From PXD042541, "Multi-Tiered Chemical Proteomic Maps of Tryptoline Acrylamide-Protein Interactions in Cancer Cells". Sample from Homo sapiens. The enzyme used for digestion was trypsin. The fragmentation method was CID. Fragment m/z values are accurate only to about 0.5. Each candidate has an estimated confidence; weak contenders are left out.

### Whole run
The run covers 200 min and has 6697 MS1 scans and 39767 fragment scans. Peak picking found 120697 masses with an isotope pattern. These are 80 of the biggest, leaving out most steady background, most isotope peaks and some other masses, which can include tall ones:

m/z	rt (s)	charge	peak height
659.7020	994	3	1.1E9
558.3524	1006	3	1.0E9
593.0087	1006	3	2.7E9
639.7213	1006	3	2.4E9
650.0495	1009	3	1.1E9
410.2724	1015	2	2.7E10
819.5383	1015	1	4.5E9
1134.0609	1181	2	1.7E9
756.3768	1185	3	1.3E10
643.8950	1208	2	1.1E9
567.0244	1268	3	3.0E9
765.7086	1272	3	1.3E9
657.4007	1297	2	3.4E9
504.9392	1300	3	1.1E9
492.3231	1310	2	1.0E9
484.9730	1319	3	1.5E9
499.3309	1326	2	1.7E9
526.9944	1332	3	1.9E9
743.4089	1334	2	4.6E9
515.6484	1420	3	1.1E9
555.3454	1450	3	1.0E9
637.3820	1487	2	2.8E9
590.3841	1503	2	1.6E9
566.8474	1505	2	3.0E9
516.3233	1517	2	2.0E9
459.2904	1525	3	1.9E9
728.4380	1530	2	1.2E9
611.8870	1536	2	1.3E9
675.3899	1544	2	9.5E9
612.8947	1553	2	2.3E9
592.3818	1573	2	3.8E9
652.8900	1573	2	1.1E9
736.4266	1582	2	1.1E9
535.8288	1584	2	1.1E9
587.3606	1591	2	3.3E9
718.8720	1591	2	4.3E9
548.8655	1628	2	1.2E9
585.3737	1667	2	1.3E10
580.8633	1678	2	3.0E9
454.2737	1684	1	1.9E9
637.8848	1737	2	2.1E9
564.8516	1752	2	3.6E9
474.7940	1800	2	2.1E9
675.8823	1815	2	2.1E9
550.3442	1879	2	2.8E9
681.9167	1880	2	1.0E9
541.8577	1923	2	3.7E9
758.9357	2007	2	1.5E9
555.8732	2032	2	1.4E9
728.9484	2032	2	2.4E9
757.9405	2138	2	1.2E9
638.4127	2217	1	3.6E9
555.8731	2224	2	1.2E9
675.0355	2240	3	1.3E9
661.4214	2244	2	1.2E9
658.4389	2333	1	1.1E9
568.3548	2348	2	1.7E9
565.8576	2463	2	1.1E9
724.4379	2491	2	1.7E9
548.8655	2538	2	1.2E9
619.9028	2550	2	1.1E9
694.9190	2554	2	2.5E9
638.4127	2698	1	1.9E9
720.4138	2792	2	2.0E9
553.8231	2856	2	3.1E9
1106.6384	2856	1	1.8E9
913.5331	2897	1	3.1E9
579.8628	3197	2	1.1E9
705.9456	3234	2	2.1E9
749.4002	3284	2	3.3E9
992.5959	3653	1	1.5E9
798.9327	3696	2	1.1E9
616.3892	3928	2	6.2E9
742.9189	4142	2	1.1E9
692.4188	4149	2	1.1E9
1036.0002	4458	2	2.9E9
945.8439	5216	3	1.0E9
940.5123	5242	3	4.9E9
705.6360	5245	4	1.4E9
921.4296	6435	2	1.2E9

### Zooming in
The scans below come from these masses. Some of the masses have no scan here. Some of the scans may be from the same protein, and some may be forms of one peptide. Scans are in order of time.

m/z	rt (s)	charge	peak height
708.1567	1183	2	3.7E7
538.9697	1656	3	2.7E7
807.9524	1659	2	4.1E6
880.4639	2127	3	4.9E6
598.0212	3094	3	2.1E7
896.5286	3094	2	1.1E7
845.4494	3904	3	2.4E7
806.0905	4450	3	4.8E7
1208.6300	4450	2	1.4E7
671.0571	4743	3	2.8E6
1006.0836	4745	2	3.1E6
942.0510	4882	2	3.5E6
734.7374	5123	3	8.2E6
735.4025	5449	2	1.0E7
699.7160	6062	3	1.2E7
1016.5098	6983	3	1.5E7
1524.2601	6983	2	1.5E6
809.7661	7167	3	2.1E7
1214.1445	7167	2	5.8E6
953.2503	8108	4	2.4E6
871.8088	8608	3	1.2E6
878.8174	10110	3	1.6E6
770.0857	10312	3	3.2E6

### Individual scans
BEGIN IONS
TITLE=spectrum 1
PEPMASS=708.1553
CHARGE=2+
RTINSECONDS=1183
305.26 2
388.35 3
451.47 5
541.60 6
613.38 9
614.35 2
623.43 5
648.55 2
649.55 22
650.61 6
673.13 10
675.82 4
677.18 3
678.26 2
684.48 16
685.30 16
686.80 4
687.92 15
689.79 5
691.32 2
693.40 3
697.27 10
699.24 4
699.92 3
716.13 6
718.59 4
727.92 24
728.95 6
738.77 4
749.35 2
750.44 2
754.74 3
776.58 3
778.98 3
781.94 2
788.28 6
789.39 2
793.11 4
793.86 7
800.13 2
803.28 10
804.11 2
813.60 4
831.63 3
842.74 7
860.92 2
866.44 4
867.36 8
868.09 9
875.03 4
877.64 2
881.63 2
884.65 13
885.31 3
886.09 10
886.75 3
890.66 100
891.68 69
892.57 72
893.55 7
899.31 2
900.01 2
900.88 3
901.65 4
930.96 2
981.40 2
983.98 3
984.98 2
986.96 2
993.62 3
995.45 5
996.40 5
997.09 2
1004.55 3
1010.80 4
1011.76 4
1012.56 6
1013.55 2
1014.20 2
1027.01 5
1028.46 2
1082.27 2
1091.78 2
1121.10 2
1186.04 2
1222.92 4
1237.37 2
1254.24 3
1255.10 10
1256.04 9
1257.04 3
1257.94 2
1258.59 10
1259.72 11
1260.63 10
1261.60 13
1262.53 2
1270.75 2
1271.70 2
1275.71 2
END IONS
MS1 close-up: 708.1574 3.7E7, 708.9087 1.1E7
Ranked matches: unidentified

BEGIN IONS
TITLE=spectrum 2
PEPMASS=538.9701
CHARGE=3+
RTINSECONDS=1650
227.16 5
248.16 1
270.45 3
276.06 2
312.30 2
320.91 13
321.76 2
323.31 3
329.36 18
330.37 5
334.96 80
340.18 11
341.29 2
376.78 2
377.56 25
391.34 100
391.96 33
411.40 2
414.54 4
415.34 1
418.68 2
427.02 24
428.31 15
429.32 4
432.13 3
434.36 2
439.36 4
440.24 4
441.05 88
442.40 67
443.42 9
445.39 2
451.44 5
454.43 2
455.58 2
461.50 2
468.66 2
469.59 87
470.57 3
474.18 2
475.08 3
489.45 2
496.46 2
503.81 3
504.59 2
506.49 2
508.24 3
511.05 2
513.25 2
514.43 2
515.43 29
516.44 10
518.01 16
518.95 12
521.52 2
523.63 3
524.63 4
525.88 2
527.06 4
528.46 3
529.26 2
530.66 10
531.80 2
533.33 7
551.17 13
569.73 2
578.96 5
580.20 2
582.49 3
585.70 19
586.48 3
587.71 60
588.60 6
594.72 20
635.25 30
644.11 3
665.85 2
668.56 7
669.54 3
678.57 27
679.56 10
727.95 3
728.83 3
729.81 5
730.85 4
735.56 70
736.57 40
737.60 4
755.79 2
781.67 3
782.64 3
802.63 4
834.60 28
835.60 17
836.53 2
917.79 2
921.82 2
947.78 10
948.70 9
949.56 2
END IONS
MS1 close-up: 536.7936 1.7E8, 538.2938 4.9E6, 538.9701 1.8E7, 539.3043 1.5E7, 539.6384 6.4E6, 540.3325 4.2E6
Ranked matches: {"[TMTpro]-HPEIVGYSVPGR": "99%"}
Protein: Dynamin-binding protein (DNMBP, Q6XZF7)
Marked peaks: {"y3": 329.36, "y4": 428.31, "y5": 515.43, "y6": 678.57, "y6++": 340.18, "y7": 735.56, "y8": 834.60, "y9": 947.78, "y11++": 587.71, "b1": 442.40, "b3": 668.56, "b3++": 334.96, "b4": 781.67, "b4++": 391.34, "b5++": 441.05, "b6++": 469.59, "b7++": 551.17, "b8++": 594.72, "b9++": 644.11, "y3-NH3": 312.30, "b8-H2O++": 585.70, "b9-H2O++": 635.25, "y4 iso1": 429.32, "b1 iso1": 443.42, "y5 iso1": 516.44, "b3 iso1": 669.54, "y6 iso1": 679.56, "y7 iso1": 736.57, "y8 iso1": 835.60}

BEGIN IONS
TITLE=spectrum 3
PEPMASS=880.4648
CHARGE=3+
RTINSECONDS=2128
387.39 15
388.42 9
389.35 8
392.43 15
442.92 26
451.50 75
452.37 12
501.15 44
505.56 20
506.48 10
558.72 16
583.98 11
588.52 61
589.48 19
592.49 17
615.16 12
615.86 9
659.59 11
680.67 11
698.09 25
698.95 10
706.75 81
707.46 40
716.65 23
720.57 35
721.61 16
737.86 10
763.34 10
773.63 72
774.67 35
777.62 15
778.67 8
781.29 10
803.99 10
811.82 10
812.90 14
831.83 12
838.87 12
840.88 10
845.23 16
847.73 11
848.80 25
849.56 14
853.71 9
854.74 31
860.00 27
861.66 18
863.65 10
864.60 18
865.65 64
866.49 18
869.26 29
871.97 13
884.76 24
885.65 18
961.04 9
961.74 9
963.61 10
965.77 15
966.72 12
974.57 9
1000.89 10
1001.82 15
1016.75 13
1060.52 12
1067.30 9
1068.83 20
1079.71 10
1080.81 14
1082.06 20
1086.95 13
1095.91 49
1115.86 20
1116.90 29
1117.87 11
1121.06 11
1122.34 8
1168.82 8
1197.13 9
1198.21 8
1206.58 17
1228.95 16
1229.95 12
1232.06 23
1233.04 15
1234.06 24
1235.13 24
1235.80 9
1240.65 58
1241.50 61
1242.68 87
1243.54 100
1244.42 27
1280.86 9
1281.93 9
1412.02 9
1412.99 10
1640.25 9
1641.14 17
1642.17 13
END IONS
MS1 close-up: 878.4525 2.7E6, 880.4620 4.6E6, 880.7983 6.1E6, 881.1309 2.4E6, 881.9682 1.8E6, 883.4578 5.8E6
Ranked matches: {"[TMTpro]-SLSQGSTNSNMLDVQGGAHK[TMTpro]": "99%"}
Protein: Rap guanine nucleotide exchange factor 6 (RAPGEF6, Q8TEU7)
Marked peaks: {"y1": 451.50, "y2": 588.52, "y3": 659.59, "y4": 716.65, "y5": 773.63, "y7": 1000.89, "y7++": 501.15, "y9": 1228.95, "y9++": 615.16, "y10++": 680.67, "y11++": 737.86, "y12++": 781.29, "b1": 392.43, "b2": 505.56, "b3": 592.49, "b4": 720.57, "b5": 777.62, "b6": 864.60, "b7": 965.77, "b8": 1079.71, "b10": 1280.86, "b11++": 706.75, "b12++": 763.34, "y8 or y19-H2O++": 1115.86, "y1 iso1": 452.37, "y2 iso1": 589.48, "b4 iso1": 721.61, "y5 iso1": 774.67, "b5 iso1": 778.67, "y9 iso1": 1229.95, "b10 iso1": 1281.93}

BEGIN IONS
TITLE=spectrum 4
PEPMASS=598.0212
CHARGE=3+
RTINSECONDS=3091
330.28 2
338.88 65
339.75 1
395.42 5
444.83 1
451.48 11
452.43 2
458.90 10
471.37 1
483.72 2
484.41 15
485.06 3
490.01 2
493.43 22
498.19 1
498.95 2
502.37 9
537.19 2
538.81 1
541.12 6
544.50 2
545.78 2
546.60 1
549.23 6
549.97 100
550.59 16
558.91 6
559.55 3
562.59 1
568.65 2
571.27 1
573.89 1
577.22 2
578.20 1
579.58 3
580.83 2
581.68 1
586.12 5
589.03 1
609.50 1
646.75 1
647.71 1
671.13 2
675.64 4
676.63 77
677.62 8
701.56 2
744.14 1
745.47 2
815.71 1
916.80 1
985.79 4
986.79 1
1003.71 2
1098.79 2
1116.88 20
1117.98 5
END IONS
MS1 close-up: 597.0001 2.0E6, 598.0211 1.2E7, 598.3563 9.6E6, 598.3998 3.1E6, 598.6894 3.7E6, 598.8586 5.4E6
Ranked matches: {"[TMTpro]-DPALNTSLPQK[TMTpro]": "99%"}
Protein: Rap guanine nucleotide exchange factor 6 (RAPGEF6, Q8TEU7)
Marked peaks: {"y1": 451.48, "y2": 579.58, "y3": 676.63, "y3++": 338.88, "y4++": 395.42, "b6++": 458.90, "b7": 1003.71, "b7++": 502.37, "b8": 1116.88, "b8++": 558.91, "b7-H2O++": 493.43, "b8-H2O": 1098.79, "b8-H2O++": 549.97, "y1 iso1": 452.43, "y3 iso1": 677.62, "b8 iso1": 1117.98}

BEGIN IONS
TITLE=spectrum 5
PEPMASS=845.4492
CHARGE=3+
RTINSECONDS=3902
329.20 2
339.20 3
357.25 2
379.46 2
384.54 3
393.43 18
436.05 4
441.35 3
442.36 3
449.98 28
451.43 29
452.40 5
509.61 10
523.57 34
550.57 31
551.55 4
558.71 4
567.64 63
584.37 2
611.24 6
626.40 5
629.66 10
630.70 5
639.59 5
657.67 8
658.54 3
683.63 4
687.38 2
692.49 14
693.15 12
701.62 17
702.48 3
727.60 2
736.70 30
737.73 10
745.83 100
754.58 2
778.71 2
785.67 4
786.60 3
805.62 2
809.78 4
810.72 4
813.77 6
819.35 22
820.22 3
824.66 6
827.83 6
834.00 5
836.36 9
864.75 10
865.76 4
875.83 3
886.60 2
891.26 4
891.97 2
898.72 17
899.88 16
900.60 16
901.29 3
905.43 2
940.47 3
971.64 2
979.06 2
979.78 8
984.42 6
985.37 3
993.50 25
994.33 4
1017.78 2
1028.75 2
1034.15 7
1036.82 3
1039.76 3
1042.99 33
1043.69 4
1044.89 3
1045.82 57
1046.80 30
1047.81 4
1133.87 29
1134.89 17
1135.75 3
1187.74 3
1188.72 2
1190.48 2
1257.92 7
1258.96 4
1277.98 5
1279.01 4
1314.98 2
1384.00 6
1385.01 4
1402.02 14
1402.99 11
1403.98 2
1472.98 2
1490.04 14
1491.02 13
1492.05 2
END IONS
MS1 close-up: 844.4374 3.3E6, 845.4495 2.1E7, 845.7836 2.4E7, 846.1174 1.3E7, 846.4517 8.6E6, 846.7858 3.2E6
Ranked matches: {"[TMTpro]-HSQQLFPDGSPGDQWVK[TMTpro]": "99%"}
Protein: m7GpppN-mRNA hydrolase (DCP2, Q8IU60)
Marked peaks: {"y1": 451.43, "y2": 550.57, "y3": 736.70, "y4": 864.75, "y5": 979.78, "y6": 1036.82, "y7": 1133.87, "y7++": 567.64, "y8++": 611.24, "y9": 1277.98, "y11": 1490.04, "y11++": 745.83, "y12++": 819.35, "y13++": 875.83, "b3": 657.67, "b4": 785.67, "b4++": 393.43, "b5": 898.72, "b5++": 449.98, "b6": 1045.82, "b6++": 523.57, "b8": 1257.92, "b9": 1314.98, "b10": 1402.02, "b10++": 701.62, "b12++": 778.71, "b13++": 836.36, "b16++": 1042.99, "y11-NH3": 1472.98, "b10-H2O++": 692.49, "b8++ or a3": 629.66, "y1 iso1": 452.40, "y2 iso1": 551.55, "b3 iso1": 658.54, "y3 iso1": 737.73, "y4 iso1": 865.76, "b6 iso1": 1046.80, "y7 iso1": 1134.89, "b8 iso1": 1258.96, "y9 iso1": 1279.01, "b10 iso1": 1402.99, "y11 iso1": 1491.02}

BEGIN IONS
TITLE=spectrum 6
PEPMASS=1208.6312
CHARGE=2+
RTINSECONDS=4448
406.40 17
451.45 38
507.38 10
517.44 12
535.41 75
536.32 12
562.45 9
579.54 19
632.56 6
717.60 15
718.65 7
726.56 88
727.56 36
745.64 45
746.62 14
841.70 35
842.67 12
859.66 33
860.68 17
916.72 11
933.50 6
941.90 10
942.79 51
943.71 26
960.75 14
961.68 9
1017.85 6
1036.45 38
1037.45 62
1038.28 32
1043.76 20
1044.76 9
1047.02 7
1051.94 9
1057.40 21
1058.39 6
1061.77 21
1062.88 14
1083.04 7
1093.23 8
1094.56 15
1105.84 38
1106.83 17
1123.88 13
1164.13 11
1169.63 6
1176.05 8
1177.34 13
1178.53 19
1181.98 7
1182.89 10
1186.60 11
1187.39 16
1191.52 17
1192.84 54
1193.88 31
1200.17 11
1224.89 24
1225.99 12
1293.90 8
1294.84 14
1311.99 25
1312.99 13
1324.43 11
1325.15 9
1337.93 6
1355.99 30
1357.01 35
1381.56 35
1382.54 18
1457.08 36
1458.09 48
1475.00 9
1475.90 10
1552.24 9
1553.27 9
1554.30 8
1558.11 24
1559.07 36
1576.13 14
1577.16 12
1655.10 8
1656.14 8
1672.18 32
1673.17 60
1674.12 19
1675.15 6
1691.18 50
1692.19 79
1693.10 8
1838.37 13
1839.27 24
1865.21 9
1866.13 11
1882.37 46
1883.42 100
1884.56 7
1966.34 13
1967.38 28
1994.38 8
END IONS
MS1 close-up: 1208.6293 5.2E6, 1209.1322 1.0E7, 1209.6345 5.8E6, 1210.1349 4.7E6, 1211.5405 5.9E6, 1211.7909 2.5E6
Ranked matches: {"[TMTpro]-TEPINTTYSYTDFQK[TMTpro]": "99%"}
Protein: DDB1- and CUL4-associated factor 16 (DCAF16, Q9NXF7)
Marked peaks: {"y1": 451.45, "y2": 579.54, "y3": 726.56, "y4": 841.70, "y5": 942.79, "y6": 1105.84, "y7": 1192.84, "y8": 1355.99, "y9": 1457.08, "y11": 1672.18, "y13": 1882.37, "y13++": 941.90, "b1": 406.40, "b2": 535.41, "b3": 632.56, "b4": 745.64, "b5": 859.66, "b6": 960.75, "b7": 1061.77, "b8": 1224.89, "b9": 1311.99, "b10": 1475.00, "b11": 1576.13, "b12": 1691.18, "b14": 1966.34, "y8-H2O": 1337.93, "y11-NH3": 1655.10, "y13-NH3": 1865.21, "b2-H2O": 517.44, "b7-H2O": 1043.76, "b9-H2O": 1293.90, "b9-NH3": 1294.84, "a2": 507.38, "a4": 717.60, "y10 or b11-H2O": 1558.11, "b2 iso1": 536.32, "y3 iso1": 727.56, "b4 iso1": 746.62, "b5 iso1": 860.68, "b6 iso1": 961.68, "b7 iso1": 1062.88, "y6 iso1": 1106.83, "y7 iso1": 1193.88, "b8 iso1": 1225.99, "b9 iso1": 1312.99, "b11 iso1": 1577.16, "y11-NH3 iso1": 1656.14, "y13-NH3 iso1": 1866.13}

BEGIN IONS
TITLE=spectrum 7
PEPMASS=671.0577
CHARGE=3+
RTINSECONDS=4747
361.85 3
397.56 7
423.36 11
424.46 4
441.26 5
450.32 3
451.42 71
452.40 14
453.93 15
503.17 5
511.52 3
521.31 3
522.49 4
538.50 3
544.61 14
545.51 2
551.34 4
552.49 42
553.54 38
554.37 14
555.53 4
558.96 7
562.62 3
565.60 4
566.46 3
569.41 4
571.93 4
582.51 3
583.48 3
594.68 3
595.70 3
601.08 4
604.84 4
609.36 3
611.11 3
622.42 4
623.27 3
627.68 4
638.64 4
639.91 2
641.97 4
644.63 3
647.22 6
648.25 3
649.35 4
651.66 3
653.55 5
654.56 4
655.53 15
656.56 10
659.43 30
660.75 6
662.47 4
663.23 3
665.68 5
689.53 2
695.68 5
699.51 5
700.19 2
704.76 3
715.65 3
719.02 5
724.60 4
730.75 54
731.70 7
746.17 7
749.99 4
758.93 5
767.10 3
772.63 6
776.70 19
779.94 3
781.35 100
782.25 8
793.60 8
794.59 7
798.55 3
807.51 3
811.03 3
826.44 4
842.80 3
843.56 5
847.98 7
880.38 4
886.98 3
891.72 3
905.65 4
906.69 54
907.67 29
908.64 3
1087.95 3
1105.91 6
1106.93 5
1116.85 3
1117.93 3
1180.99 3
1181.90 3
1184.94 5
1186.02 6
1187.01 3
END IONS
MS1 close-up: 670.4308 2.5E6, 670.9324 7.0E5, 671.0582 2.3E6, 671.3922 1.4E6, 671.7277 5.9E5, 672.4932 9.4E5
Ranked matches: {"[TMTpro]-DSSQAIPITELTK[TMTpro]": "99%"}
Protein: Zinc finger protein 8 (ZNF8, P17098)
Marked peaks: {"y1": 451.42, "y2": 552.49, "b5": 793.60, "b6": 906.69, "b6++": 453.93, "b11++": 730.75, "b12++": 781.35, "y7-H2O++": 544.61, "y1 iso1": 452.40, "b6 iso1": 907.67}

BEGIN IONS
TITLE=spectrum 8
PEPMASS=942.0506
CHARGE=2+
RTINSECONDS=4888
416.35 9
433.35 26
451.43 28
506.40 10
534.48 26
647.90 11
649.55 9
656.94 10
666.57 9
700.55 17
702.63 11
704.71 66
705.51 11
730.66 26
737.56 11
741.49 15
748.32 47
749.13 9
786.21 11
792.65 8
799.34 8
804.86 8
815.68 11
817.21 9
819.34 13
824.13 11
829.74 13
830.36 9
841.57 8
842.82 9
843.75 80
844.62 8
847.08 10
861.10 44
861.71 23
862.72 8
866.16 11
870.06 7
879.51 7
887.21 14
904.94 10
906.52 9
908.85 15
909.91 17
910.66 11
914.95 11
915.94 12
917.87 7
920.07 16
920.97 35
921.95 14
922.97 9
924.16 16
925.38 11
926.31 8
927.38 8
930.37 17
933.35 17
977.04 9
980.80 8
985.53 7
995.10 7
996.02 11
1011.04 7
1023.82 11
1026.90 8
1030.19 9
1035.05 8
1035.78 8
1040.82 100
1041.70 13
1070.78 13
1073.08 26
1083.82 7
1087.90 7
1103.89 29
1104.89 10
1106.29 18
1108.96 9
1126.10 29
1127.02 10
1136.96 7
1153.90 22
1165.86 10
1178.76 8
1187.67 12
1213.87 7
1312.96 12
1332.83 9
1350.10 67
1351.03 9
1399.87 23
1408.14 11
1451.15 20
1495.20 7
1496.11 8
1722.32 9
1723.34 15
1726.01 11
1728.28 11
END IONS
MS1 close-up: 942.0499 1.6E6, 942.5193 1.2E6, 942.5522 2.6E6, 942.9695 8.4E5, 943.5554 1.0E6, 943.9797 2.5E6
Ranked matches: {"[TMTpro]-QTPVLPPTITDQIR": "90%"}
Protein: General transcription factor IIH subunit 4 (GTF2H4, Q92759)
Marked peaks: {"y3": 416.35, "y9": 1040.82, "y10": 1153.90, "y12": 1350.10, "b1": 433.35, "b2": 534.48, "b4": 730.66, "b5": 843.75, "y10-NH3": 1136.96, "a4": 702.63, "a5": 815.68, "prec-H2O++": 933.35, "b5 iso1": 844.62, "y9 iso1": 1041.70, "y12 iso1": 1351.03}

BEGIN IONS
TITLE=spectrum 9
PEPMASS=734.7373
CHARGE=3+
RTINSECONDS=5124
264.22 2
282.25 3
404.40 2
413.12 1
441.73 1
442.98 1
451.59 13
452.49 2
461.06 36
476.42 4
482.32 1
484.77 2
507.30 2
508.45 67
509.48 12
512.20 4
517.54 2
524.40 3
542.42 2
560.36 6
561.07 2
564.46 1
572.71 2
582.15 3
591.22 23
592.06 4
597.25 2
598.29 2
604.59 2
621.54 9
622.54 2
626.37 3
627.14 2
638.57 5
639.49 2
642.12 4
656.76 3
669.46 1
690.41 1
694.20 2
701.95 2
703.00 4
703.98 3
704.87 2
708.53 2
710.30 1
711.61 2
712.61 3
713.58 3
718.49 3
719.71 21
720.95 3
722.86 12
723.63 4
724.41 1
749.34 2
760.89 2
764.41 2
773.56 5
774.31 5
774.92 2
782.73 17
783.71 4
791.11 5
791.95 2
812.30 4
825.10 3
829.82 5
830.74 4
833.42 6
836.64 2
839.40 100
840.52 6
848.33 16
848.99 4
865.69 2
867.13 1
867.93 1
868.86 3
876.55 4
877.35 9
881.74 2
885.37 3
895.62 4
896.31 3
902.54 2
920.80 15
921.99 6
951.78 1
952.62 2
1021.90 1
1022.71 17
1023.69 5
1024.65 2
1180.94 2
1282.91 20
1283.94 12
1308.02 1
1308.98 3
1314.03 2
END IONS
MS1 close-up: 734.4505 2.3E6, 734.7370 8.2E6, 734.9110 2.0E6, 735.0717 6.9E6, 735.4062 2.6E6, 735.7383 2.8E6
Ranked matches: {"[TMTpro]-EGFPTDAPYPTTLGK[TMTpro]": "99%"}
Protein: Zinc finger protein 8 (ZNF8, P17098)
Marked peaks: {"y1": 451.59, "y2": 508.45, "y3": 621.54, "y4": 722.86, "y6": 920.80, "y6++": 461.06, "y8++": 591.22, "y14++": 885.37, "b3": 638.57, "b5": 836.64, "b7": 1022.71, "b9": 1282.91, "b9++": 642.12, "b13++": 848.33, "b12-H2O++": 782.73, "b13-H2O++": 839.40, "y1 iso1": 452.49, "y2 iso1": 509.48, "y3 iso1": 622.54, "b3 iso1": 639.49, "y6 iso1": 921.99, "b7 iso1": 1023.69, "b9 iso1": 1283.94}

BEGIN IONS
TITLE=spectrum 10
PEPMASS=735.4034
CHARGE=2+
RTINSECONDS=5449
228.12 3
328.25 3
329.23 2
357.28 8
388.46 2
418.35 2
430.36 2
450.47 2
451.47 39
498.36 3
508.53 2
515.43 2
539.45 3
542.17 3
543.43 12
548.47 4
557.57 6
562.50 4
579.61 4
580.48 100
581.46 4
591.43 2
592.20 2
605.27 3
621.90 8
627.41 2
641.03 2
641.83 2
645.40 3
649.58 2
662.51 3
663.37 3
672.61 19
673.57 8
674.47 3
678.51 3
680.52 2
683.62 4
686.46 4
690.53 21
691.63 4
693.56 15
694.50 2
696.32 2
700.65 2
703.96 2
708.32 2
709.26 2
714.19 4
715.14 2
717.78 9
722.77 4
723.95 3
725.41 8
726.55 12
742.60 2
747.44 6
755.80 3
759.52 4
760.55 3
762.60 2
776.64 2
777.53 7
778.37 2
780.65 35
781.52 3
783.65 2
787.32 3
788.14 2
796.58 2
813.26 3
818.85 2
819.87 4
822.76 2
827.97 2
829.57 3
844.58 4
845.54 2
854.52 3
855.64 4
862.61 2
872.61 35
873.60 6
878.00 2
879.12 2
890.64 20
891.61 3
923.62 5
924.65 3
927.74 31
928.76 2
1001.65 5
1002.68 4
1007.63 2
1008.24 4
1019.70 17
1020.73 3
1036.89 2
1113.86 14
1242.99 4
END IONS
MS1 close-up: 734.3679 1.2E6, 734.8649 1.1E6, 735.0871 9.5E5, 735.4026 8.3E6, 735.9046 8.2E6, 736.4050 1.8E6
Ranked matches: {"NIEWFSIEK[TMTpro]": "99%"}
Protein: m7GpppN-mRNA hydrolase (DCP2, Q8IU60)
Marked peaks: {"y1": 451.47, "y2": 580.48, "y3": 693.56, "y4": 780.65, "y5": 927.74, "y6": 1113.86, "y7++": 621.90, "b3": 357.28, "b4": 543.43, "b5": 690.53, "b6": 777.53, "b7": 890.64, "b8": 1019.70, "y2-H2O": 562.50, "y4-H2O": 762.60, "b5-H2O": 672.61, "b6-H2O": 759.52, "b7-H2O": 872.61, "b8-H2O": 1001.65, "a4": 515.43, "a5": 662.51, "prec-H2O++": 726.55, "y2 iso1": 581.46, "b5 iso1": 691.63, "y3 iso1": 694.50, "b6 iso1": 778.37, "y4 iso1": 781.52, "b7 iso1": 891.61, "y5 iso1": 928.76, "b8 iso1": 1020.73}

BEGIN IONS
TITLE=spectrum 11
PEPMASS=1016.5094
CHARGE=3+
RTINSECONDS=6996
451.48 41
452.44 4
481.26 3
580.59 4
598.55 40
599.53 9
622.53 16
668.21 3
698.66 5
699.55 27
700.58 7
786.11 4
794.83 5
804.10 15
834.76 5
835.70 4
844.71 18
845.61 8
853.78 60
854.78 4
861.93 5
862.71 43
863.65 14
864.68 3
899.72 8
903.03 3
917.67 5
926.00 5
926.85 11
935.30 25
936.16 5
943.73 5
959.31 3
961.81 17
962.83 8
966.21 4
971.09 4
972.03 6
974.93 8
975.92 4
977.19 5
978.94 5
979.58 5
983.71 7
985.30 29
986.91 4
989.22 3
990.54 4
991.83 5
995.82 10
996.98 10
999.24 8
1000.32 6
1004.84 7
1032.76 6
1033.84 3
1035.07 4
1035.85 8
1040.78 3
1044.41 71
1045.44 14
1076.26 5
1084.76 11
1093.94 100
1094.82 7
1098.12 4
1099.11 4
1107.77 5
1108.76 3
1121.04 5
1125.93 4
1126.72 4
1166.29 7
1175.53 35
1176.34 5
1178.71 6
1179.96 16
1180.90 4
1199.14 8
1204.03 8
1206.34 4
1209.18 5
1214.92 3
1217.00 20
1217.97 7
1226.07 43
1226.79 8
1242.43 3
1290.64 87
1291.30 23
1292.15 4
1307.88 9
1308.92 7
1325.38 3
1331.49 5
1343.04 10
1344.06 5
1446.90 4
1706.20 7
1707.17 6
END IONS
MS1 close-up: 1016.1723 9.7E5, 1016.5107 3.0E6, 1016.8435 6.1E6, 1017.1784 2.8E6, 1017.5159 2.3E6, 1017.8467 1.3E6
Ranked matches: {"[TMTpro]-STEPDGSEAEGNQVYFAVYTFK[TMTpro]": "99%"}
Protein: Dynamin-binding protein (DNMBP, Q6XZF7)
Marked peaks: {"y1": 451.48, "y2": 598.55, "y3": 699.55, "y4": 862.71, "y5": 961.81, "y6": 1032.76, "y7": 1179.96, "y8": 1343.04, "b3": 622.53, "b9": 1178.71, "b10": 1307.88, "b13++": 804.10, "b14++": 853.78, "b15++": 935.30, "b17++": 1044.41, "b18++": 1093.94, "b19++": 1175.53, "b20++": 1226.07, "y2-H2O": 580.59, "y5-H2O": 943.73, "b18-H2O++": 1084.76, "b20-H2O++": 1217.00, "y4-H2O or b14-H2O++": 844.71, "y1 iso1": 452.44, "y2 iso1": 599.53, "y3 iso1": 700.58, "y5 iso1": 962.83, "y6 iso1": 1033.84, "y7 iso1": 1180.90, "b10 iso1": 1308.92, "y8 iso1": 1344.06}

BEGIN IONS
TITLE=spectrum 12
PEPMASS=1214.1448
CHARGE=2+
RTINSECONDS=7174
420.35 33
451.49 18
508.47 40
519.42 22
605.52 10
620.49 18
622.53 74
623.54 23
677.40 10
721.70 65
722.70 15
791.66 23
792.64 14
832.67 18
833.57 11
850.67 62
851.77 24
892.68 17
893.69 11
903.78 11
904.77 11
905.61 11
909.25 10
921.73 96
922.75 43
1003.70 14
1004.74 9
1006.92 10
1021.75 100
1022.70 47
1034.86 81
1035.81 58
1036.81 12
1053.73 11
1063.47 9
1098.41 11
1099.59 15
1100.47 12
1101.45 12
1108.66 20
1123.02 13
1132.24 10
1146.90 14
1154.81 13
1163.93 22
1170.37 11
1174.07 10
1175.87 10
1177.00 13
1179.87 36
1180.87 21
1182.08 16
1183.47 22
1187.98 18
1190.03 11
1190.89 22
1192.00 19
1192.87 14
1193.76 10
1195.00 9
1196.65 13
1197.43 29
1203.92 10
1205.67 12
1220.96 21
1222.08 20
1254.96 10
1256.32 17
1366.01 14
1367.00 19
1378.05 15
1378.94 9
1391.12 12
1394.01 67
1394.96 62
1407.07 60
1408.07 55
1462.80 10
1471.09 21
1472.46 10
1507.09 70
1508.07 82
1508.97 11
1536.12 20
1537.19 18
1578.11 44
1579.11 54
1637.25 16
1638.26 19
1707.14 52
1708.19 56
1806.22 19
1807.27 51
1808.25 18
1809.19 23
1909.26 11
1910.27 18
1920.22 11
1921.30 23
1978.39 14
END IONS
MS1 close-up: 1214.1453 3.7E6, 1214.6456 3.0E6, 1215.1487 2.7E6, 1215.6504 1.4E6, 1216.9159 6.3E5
Ranked matches: {"[TMTpro]-DVTGNTEWWLAEVNGK[TMTpro]": "99%"}
Protein: Dynamin-binding protein (DNMBP, Q6XZF7)
Marked peaks: {"y1": 451.49, "y2": 508.47, "y3": 622.53, "y4": 721.70, "y5": 850.67, "y6": 921.73, "y7": 1034.86, "y8": 1220.96, "y9": 1407.07, "y10": 1536.12, "y11": 1637.25, "y14": 1909.26, "b1": 420.35, "b2": 519.42, "b3": 620.49, "b4": 677.40, "b5": 791.66, "b6": 892.68, "b7": 1021.75, "b9": 1394.01, "b10": 1507.09, "b11": 1578.11, "b12": 1707.14, "b13": 1806.22, "b14": 1920.22, "y3-NH3": 605.52, "y5-H2O": 832.67, "y6-H2O": 903.78, "y8-NH3": 1203.92, "b7-H2O": 1003.70, "b8-NH3": 1190.89, "y6-NH3 or y13++": 904.77, "y3 iso1": 623.54, "y4 iso1": 722.70, "b5 iso1": 792.64, "y5-H2O iso1": 833.57, "y5 iso1": 851.77, "b6 iso1": 893.69, "y6 iso1": 922.75, "b7 iso1": 1022.70, "y7 iso1": 1035.81, "b8-NH3 iso1": 1192.00, "y8 iso1": 1222.08, "b9 iso1": 1394.96, "y9 iso1": 1408.07, "b10 iso1": 1508.07, "y10 iso1": 1537.19, "y11 iso1": 1638.26, "b12 iso1": 1708.19}

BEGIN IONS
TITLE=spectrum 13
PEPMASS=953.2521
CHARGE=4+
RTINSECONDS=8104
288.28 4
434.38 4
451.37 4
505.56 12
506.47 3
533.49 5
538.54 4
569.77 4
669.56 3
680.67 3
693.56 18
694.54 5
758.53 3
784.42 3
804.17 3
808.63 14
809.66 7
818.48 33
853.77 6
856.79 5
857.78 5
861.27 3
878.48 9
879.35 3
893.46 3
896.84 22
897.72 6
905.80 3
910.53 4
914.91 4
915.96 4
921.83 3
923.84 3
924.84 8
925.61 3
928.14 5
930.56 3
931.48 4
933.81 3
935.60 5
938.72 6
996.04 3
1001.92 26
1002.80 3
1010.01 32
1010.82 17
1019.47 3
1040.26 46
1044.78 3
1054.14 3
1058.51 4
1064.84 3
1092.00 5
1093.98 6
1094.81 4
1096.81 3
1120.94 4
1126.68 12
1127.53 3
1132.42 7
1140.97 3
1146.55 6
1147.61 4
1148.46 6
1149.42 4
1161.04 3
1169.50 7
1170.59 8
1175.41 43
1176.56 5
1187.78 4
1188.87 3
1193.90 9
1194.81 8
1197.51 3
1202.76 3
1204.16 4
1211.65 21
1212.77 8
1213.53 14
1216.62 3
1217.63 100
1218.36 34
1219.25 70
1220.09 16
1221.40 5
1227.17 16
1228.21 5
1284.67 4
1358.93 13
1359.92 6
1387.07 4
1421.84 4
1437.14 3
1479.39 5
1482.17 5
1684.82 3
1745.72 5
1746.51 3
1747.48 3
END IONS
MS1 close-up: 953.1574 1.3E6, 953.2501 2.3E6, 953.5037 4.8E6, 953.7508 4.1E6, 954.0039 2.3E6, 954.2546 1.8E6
Ranked matches: {"[TMTpro]-EVFEETGFDIK[TMTpro]DYIC[Carbamidomethyl]K[TMTpro]DDYIELR": "99%"}
Protein: m7GpppN-mRNA hydrolase (DCP2, Q8IU60)
Marked peaks: {"y2": 288.28, "y5": 693.56, "y6": 808.63, "y11++": 896.84, "y14++": 1227.17, "y14+++": 818.48, "y18++": 1437.14, "y22+++": 1126.68, "b1": 434.38, "b2": 533.49, "b3": 680.67, "b5": 938.72, "b7": 1096.81, "b9": 1358.93, "b12++": 1010.01, "b14++": 1148.46, "b18+++": 1040.26, "b21+++": 1175.41, "b15-H2O++": 1219.25, "a2": 505.56, "y5 iso1": 694.54, "b9 iso1": 1359.92}

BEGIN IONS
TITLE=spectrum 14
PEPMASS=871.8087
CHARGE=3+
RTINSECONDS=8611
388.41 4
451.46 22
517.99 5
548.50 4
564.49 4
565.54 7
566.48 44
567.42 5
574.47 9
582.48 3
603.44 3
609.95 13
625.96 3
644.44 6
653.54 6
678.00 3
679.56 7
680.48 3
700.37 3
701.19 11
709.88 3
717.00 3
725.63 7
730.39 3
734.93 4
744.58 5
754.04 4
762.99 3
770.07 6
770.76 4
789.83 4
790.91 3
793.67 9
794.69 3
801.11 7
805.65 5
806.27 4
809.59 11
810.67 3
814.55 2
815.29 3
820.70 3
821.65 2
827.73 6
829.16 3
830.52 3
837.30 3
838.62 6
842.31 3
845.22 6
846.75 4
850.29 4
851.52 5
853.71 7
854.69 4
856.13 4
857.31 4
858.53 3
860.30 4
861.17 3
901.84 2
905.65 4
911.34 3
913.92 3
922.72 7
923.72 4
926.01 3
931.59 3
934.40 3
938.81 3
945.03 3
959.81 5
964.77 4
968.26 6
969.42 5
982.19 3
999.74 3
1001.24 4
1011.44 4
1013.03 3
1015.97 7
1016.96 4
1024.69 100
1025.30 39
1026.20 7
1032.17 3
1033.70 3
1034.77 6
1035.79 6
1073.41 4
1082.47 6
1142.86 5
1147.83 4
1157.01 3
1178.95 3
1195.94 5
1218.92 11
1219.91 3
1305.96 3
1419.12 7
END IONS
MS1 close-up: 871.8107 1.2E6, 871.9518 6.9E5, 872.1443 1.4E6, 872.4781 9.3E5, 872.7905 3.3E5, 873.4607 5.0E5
Ranked matches: {"[TMTpro]-LFDEPQLASLC[Carbamidomethyl]LENIDK[TMTpro]": "99%"}
Protein: BTB/POZ domain-containing protein 2 (BTBD2, Q9BX70)
Marked peaks: {"y1": 451.46, "y2": 566.48, "y3": 679.56, "y4": 793.67, "y5": 922.72, "y15++": 1025.30, "b2": 565.54, "b4": 809.59, "b6": 1034.77, "b7": 1147.83, "b7++": 574.47, "b8": 1218.92, "b8++": 609.95, "b9": 1305.96, "b15++": 1024.69, "b10-H2O++": 701.19, "y2 iso1": 567.42, "y4 iso1": 794.69, "b4 iso1": 810.67, "y5 iso1": 923.72, "b8 iso1": 1219.91}

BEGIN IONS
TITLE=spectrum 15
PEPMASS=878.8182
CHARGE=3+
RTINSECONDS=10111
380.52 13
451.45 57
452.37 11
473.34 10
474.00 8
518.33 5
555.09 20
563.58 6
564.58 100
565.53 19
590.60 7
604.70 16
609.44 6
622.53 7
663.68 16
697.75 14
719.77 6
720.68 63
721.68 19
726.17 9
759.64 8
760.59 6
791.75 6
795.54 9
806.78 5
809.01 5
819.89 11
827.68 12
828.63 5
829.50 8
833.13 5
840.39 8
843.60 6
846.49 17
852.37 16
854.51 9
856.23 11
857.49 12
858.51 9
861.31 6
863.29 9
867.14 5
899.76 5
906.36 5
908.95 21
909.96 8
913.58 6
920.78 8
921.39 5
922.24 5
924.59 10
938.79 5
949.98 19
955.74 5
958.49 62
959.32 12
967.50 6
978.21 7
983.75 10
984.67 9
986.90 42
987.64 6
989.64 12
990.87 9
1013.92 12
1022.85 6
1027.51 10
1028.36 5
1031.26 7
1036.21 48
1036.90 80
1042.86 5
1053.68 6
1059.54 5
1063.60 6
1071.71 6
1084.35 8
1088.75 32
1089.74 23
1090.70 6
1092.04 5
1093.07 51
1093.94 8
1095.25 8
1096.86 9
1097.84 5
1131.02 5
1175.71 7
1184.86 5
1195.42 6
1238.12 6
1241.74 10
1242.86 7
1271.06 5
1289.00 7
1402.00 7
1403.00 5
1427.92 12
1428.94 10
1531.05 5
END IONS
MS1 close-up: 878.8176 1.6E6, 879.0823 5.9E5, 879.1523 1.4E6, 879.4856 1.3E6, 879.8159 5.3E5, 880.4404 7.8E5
Ranked matches: {"NFNAAQDLDVSLLEGDLVGVIK[TMTpro]": "99%"}
Protein: Dynamin-binding protein (DNMBP, Q6XZF7)
Marked peaks: {"y1": 451.45, "y2": 564.58, "y3": 663.68, "y4": 720.68, "b5": 518.33, "b9": 989.64, "b10": 1088.75, "b11": 1175.71, "b13": 1402.00, "b14": 1531.05, "b16++": 852.37, "b19++": 986.90, "b20++": 1036.21, "b8-NH3": 857.49, "b10-NH3": 1071.71, "y1 iso1": 452.37, "y2 iso1": 565.53, "y4 iso1": 721.68, "b10 iso1": 1089.74, "b13 iso1": 1403.00}

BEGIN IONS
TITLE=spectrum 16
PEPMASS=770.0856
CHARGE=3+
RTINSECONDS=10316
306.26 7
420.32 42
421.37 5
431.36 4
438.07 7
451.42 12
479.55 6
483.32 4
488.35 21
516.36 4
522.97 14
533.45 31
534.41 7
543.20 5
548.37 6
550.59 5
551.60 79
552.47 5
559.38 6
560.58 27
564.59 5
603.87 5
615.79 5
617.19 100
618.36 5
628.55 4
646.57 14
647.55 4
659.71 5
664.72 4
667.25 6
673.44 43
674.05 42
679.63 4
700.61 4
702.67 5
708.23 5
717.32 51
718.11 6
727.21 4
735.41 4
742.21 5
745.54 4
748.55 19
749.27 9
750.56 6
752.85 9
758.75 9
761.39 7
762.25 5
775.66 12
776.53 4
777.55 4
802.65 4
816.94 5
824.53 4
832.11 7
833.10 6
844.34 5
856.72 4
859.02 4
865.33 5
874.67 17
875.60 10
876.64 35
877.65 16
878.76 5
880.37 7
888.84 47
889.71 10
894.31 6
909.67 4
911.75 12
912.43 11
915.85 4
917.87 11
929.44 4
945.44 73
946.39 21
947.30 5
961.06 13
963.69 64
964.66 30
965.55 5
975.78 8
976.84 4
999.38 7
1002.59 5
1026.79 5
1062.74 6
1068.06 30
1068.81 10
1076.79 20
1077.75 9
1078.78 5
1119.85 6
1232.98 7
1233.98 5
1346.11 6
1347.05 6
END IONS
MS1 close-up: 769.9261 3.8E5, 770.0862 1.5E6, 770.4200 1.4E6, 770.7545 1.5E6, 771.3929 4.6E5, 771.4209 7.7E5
Ranked matches: {"[TMTpro]-DLLEVTSGLISDDIINMR": "99%"}
Protein: Nuclear factor NF-kappa-B p105 subunit (NFKB1, P19838)
Marked peaks: {"y2": 306.26, "y3": 420.32, "y7": 876.64, "y8": 963.69, "y9": 1076.79, "b4": 775.66, "b5": 874.67, "b6": 975.78, "b7": 1062.74, "b8": 1119.85, "b8++": 560.58, "b9": 1232.98, "b9++": 617.19, "b10++": 673.44, "b11++": 717.32, "b17++": 1068.06, "y14-H2O++": 758.75, "y4 or b2": 533.45, "b3 or y5": 646.57, "y16++ or b14++": 888.84, "y17++ or b15++": 945.44, "y3 iso1": 421.37, "b4 iso1": 776.53, "b5 iso1": 875.60, "y7 iso1": 877.65, "y8 iso1": 964.66, "b6 iso1": 976.84, "y9 iso1": 1077.75, "b9 iso1": 1233.98}

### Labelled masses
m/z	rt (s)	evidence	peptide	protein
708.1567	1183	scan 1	not assigned	-
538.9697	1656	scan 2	[TMTpro]-HPEIVGYSVPGR	DNMBP
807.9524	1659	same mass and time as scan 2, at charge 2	[TMTpro]-HPEIVGYSVPGR	DNMBP
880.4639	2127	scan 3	[TMTpro]-SLSQGSTNSNMLDVQGGAHK[TMTpro]	RAPGEF6
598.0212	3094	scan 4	[TMTpro]-DPALNTSLPQK[TMTpro]	RAPGEF6
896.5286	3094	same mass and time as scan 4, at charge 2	[TMTpro]-DPALNTSLPQK[TMTpro]	RAPGEF6
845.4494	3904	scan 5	[TMTpro]-HSQQLFPDGSPGDQWVK[TMTpro]	DCP2
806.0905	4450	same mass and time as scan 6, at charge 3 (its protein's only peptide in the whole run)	[TMTpro]-TEPINTTYSYTDFQK[TMTpro]	DCAF16 (rests on one peptide)
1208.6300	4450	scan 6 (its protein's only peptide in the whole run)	[TMTpro]-TEPINTTYSYTDFQK[TMTpro]	DCAF16 (rests on one peptide)
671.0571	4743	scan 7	[TMTpro]-DSSQAIPITELTK[TMTpro]	ZNF8
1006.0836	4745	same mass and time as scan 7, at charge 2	[TMTpro]-DSSQAIPITELTK[TMTpro]	ZNF8
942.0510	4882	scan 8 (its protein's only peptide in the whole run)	[TMTpro]-QTPVLPPTITDQIR	GTF2H4 (rests on one peptide)
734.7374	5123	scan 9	[TMTpro]-EGFPTDAPYPTTLGK[TMTpro]	ZNF8
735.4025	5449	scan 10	NIEWFSIEK[TMTpro]	DCP2
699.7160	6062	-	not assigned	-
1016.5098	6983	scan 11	[TMTpro]-STEPDGSEAEGNQVYFAVYTFK[TMTpro]	DNMBP
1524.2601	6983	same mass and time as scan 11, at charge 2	[TMTpro]-STEPDGSEAEGNQVYFAVYTFK[TMTpro]	DNMBP
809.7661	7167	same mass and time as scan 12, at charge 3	[TMTpro]-DVTGNTEWWLAEVNGK[TMTpro]	DNMBP
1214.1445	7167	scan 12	[TMTpro]-DVTGNTEWWLAEVNGK[TMTpro]	DNMBP
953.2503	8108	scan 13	[TMTpro]-EVFEETGFDIK[TMTpro]DYIC[Carbamidomethyl]K[TMTpro]DDYIELR	DCP2
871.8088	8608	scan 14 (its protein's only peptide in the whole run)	[TMTpro]-LFDEPQLASLC[Carbamidomethyl]LENIDK[TMTpro]	BTBD2 (rests on one peptide)
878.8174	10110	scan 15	NFNAAQDLDVSLLEGDLVGVIK[TMTpro]	DNMBP
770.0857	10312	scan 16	[TMTpro]-DLLEVTSGLISDDIINMR	NFKB1

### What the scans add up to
- Scans 2, 11, 12 and 15: 4 peptides of Dynamin-binding protein (DNMBP, Q6XZF7). These scans cover residues 1295-1316, 1471-1482, 1504-1525 and 1547-1562 of its 1577 residues.
- Scans 3 and 4: 2 peptides of Rap guanine nucleotide exchange factor 6 (RAPGEF6, Q8TEU7). These scans cover residues 1068-1087 and 1200-1210 of its 1601 residues.
- Scans 5, 10 and 13: 3 peptides of m7GpppN-mRNA hydrolase (DCP2, Q8IU60). These scans cover residues 144-166, 196-204 and 275-291 of its 420 residues.
- Scans 7 and 9: 2 peptides of Zinc finger protein 8 (ZNF8, P17098). These scans cover residues 125-139 and 237-249 of its 575 residues.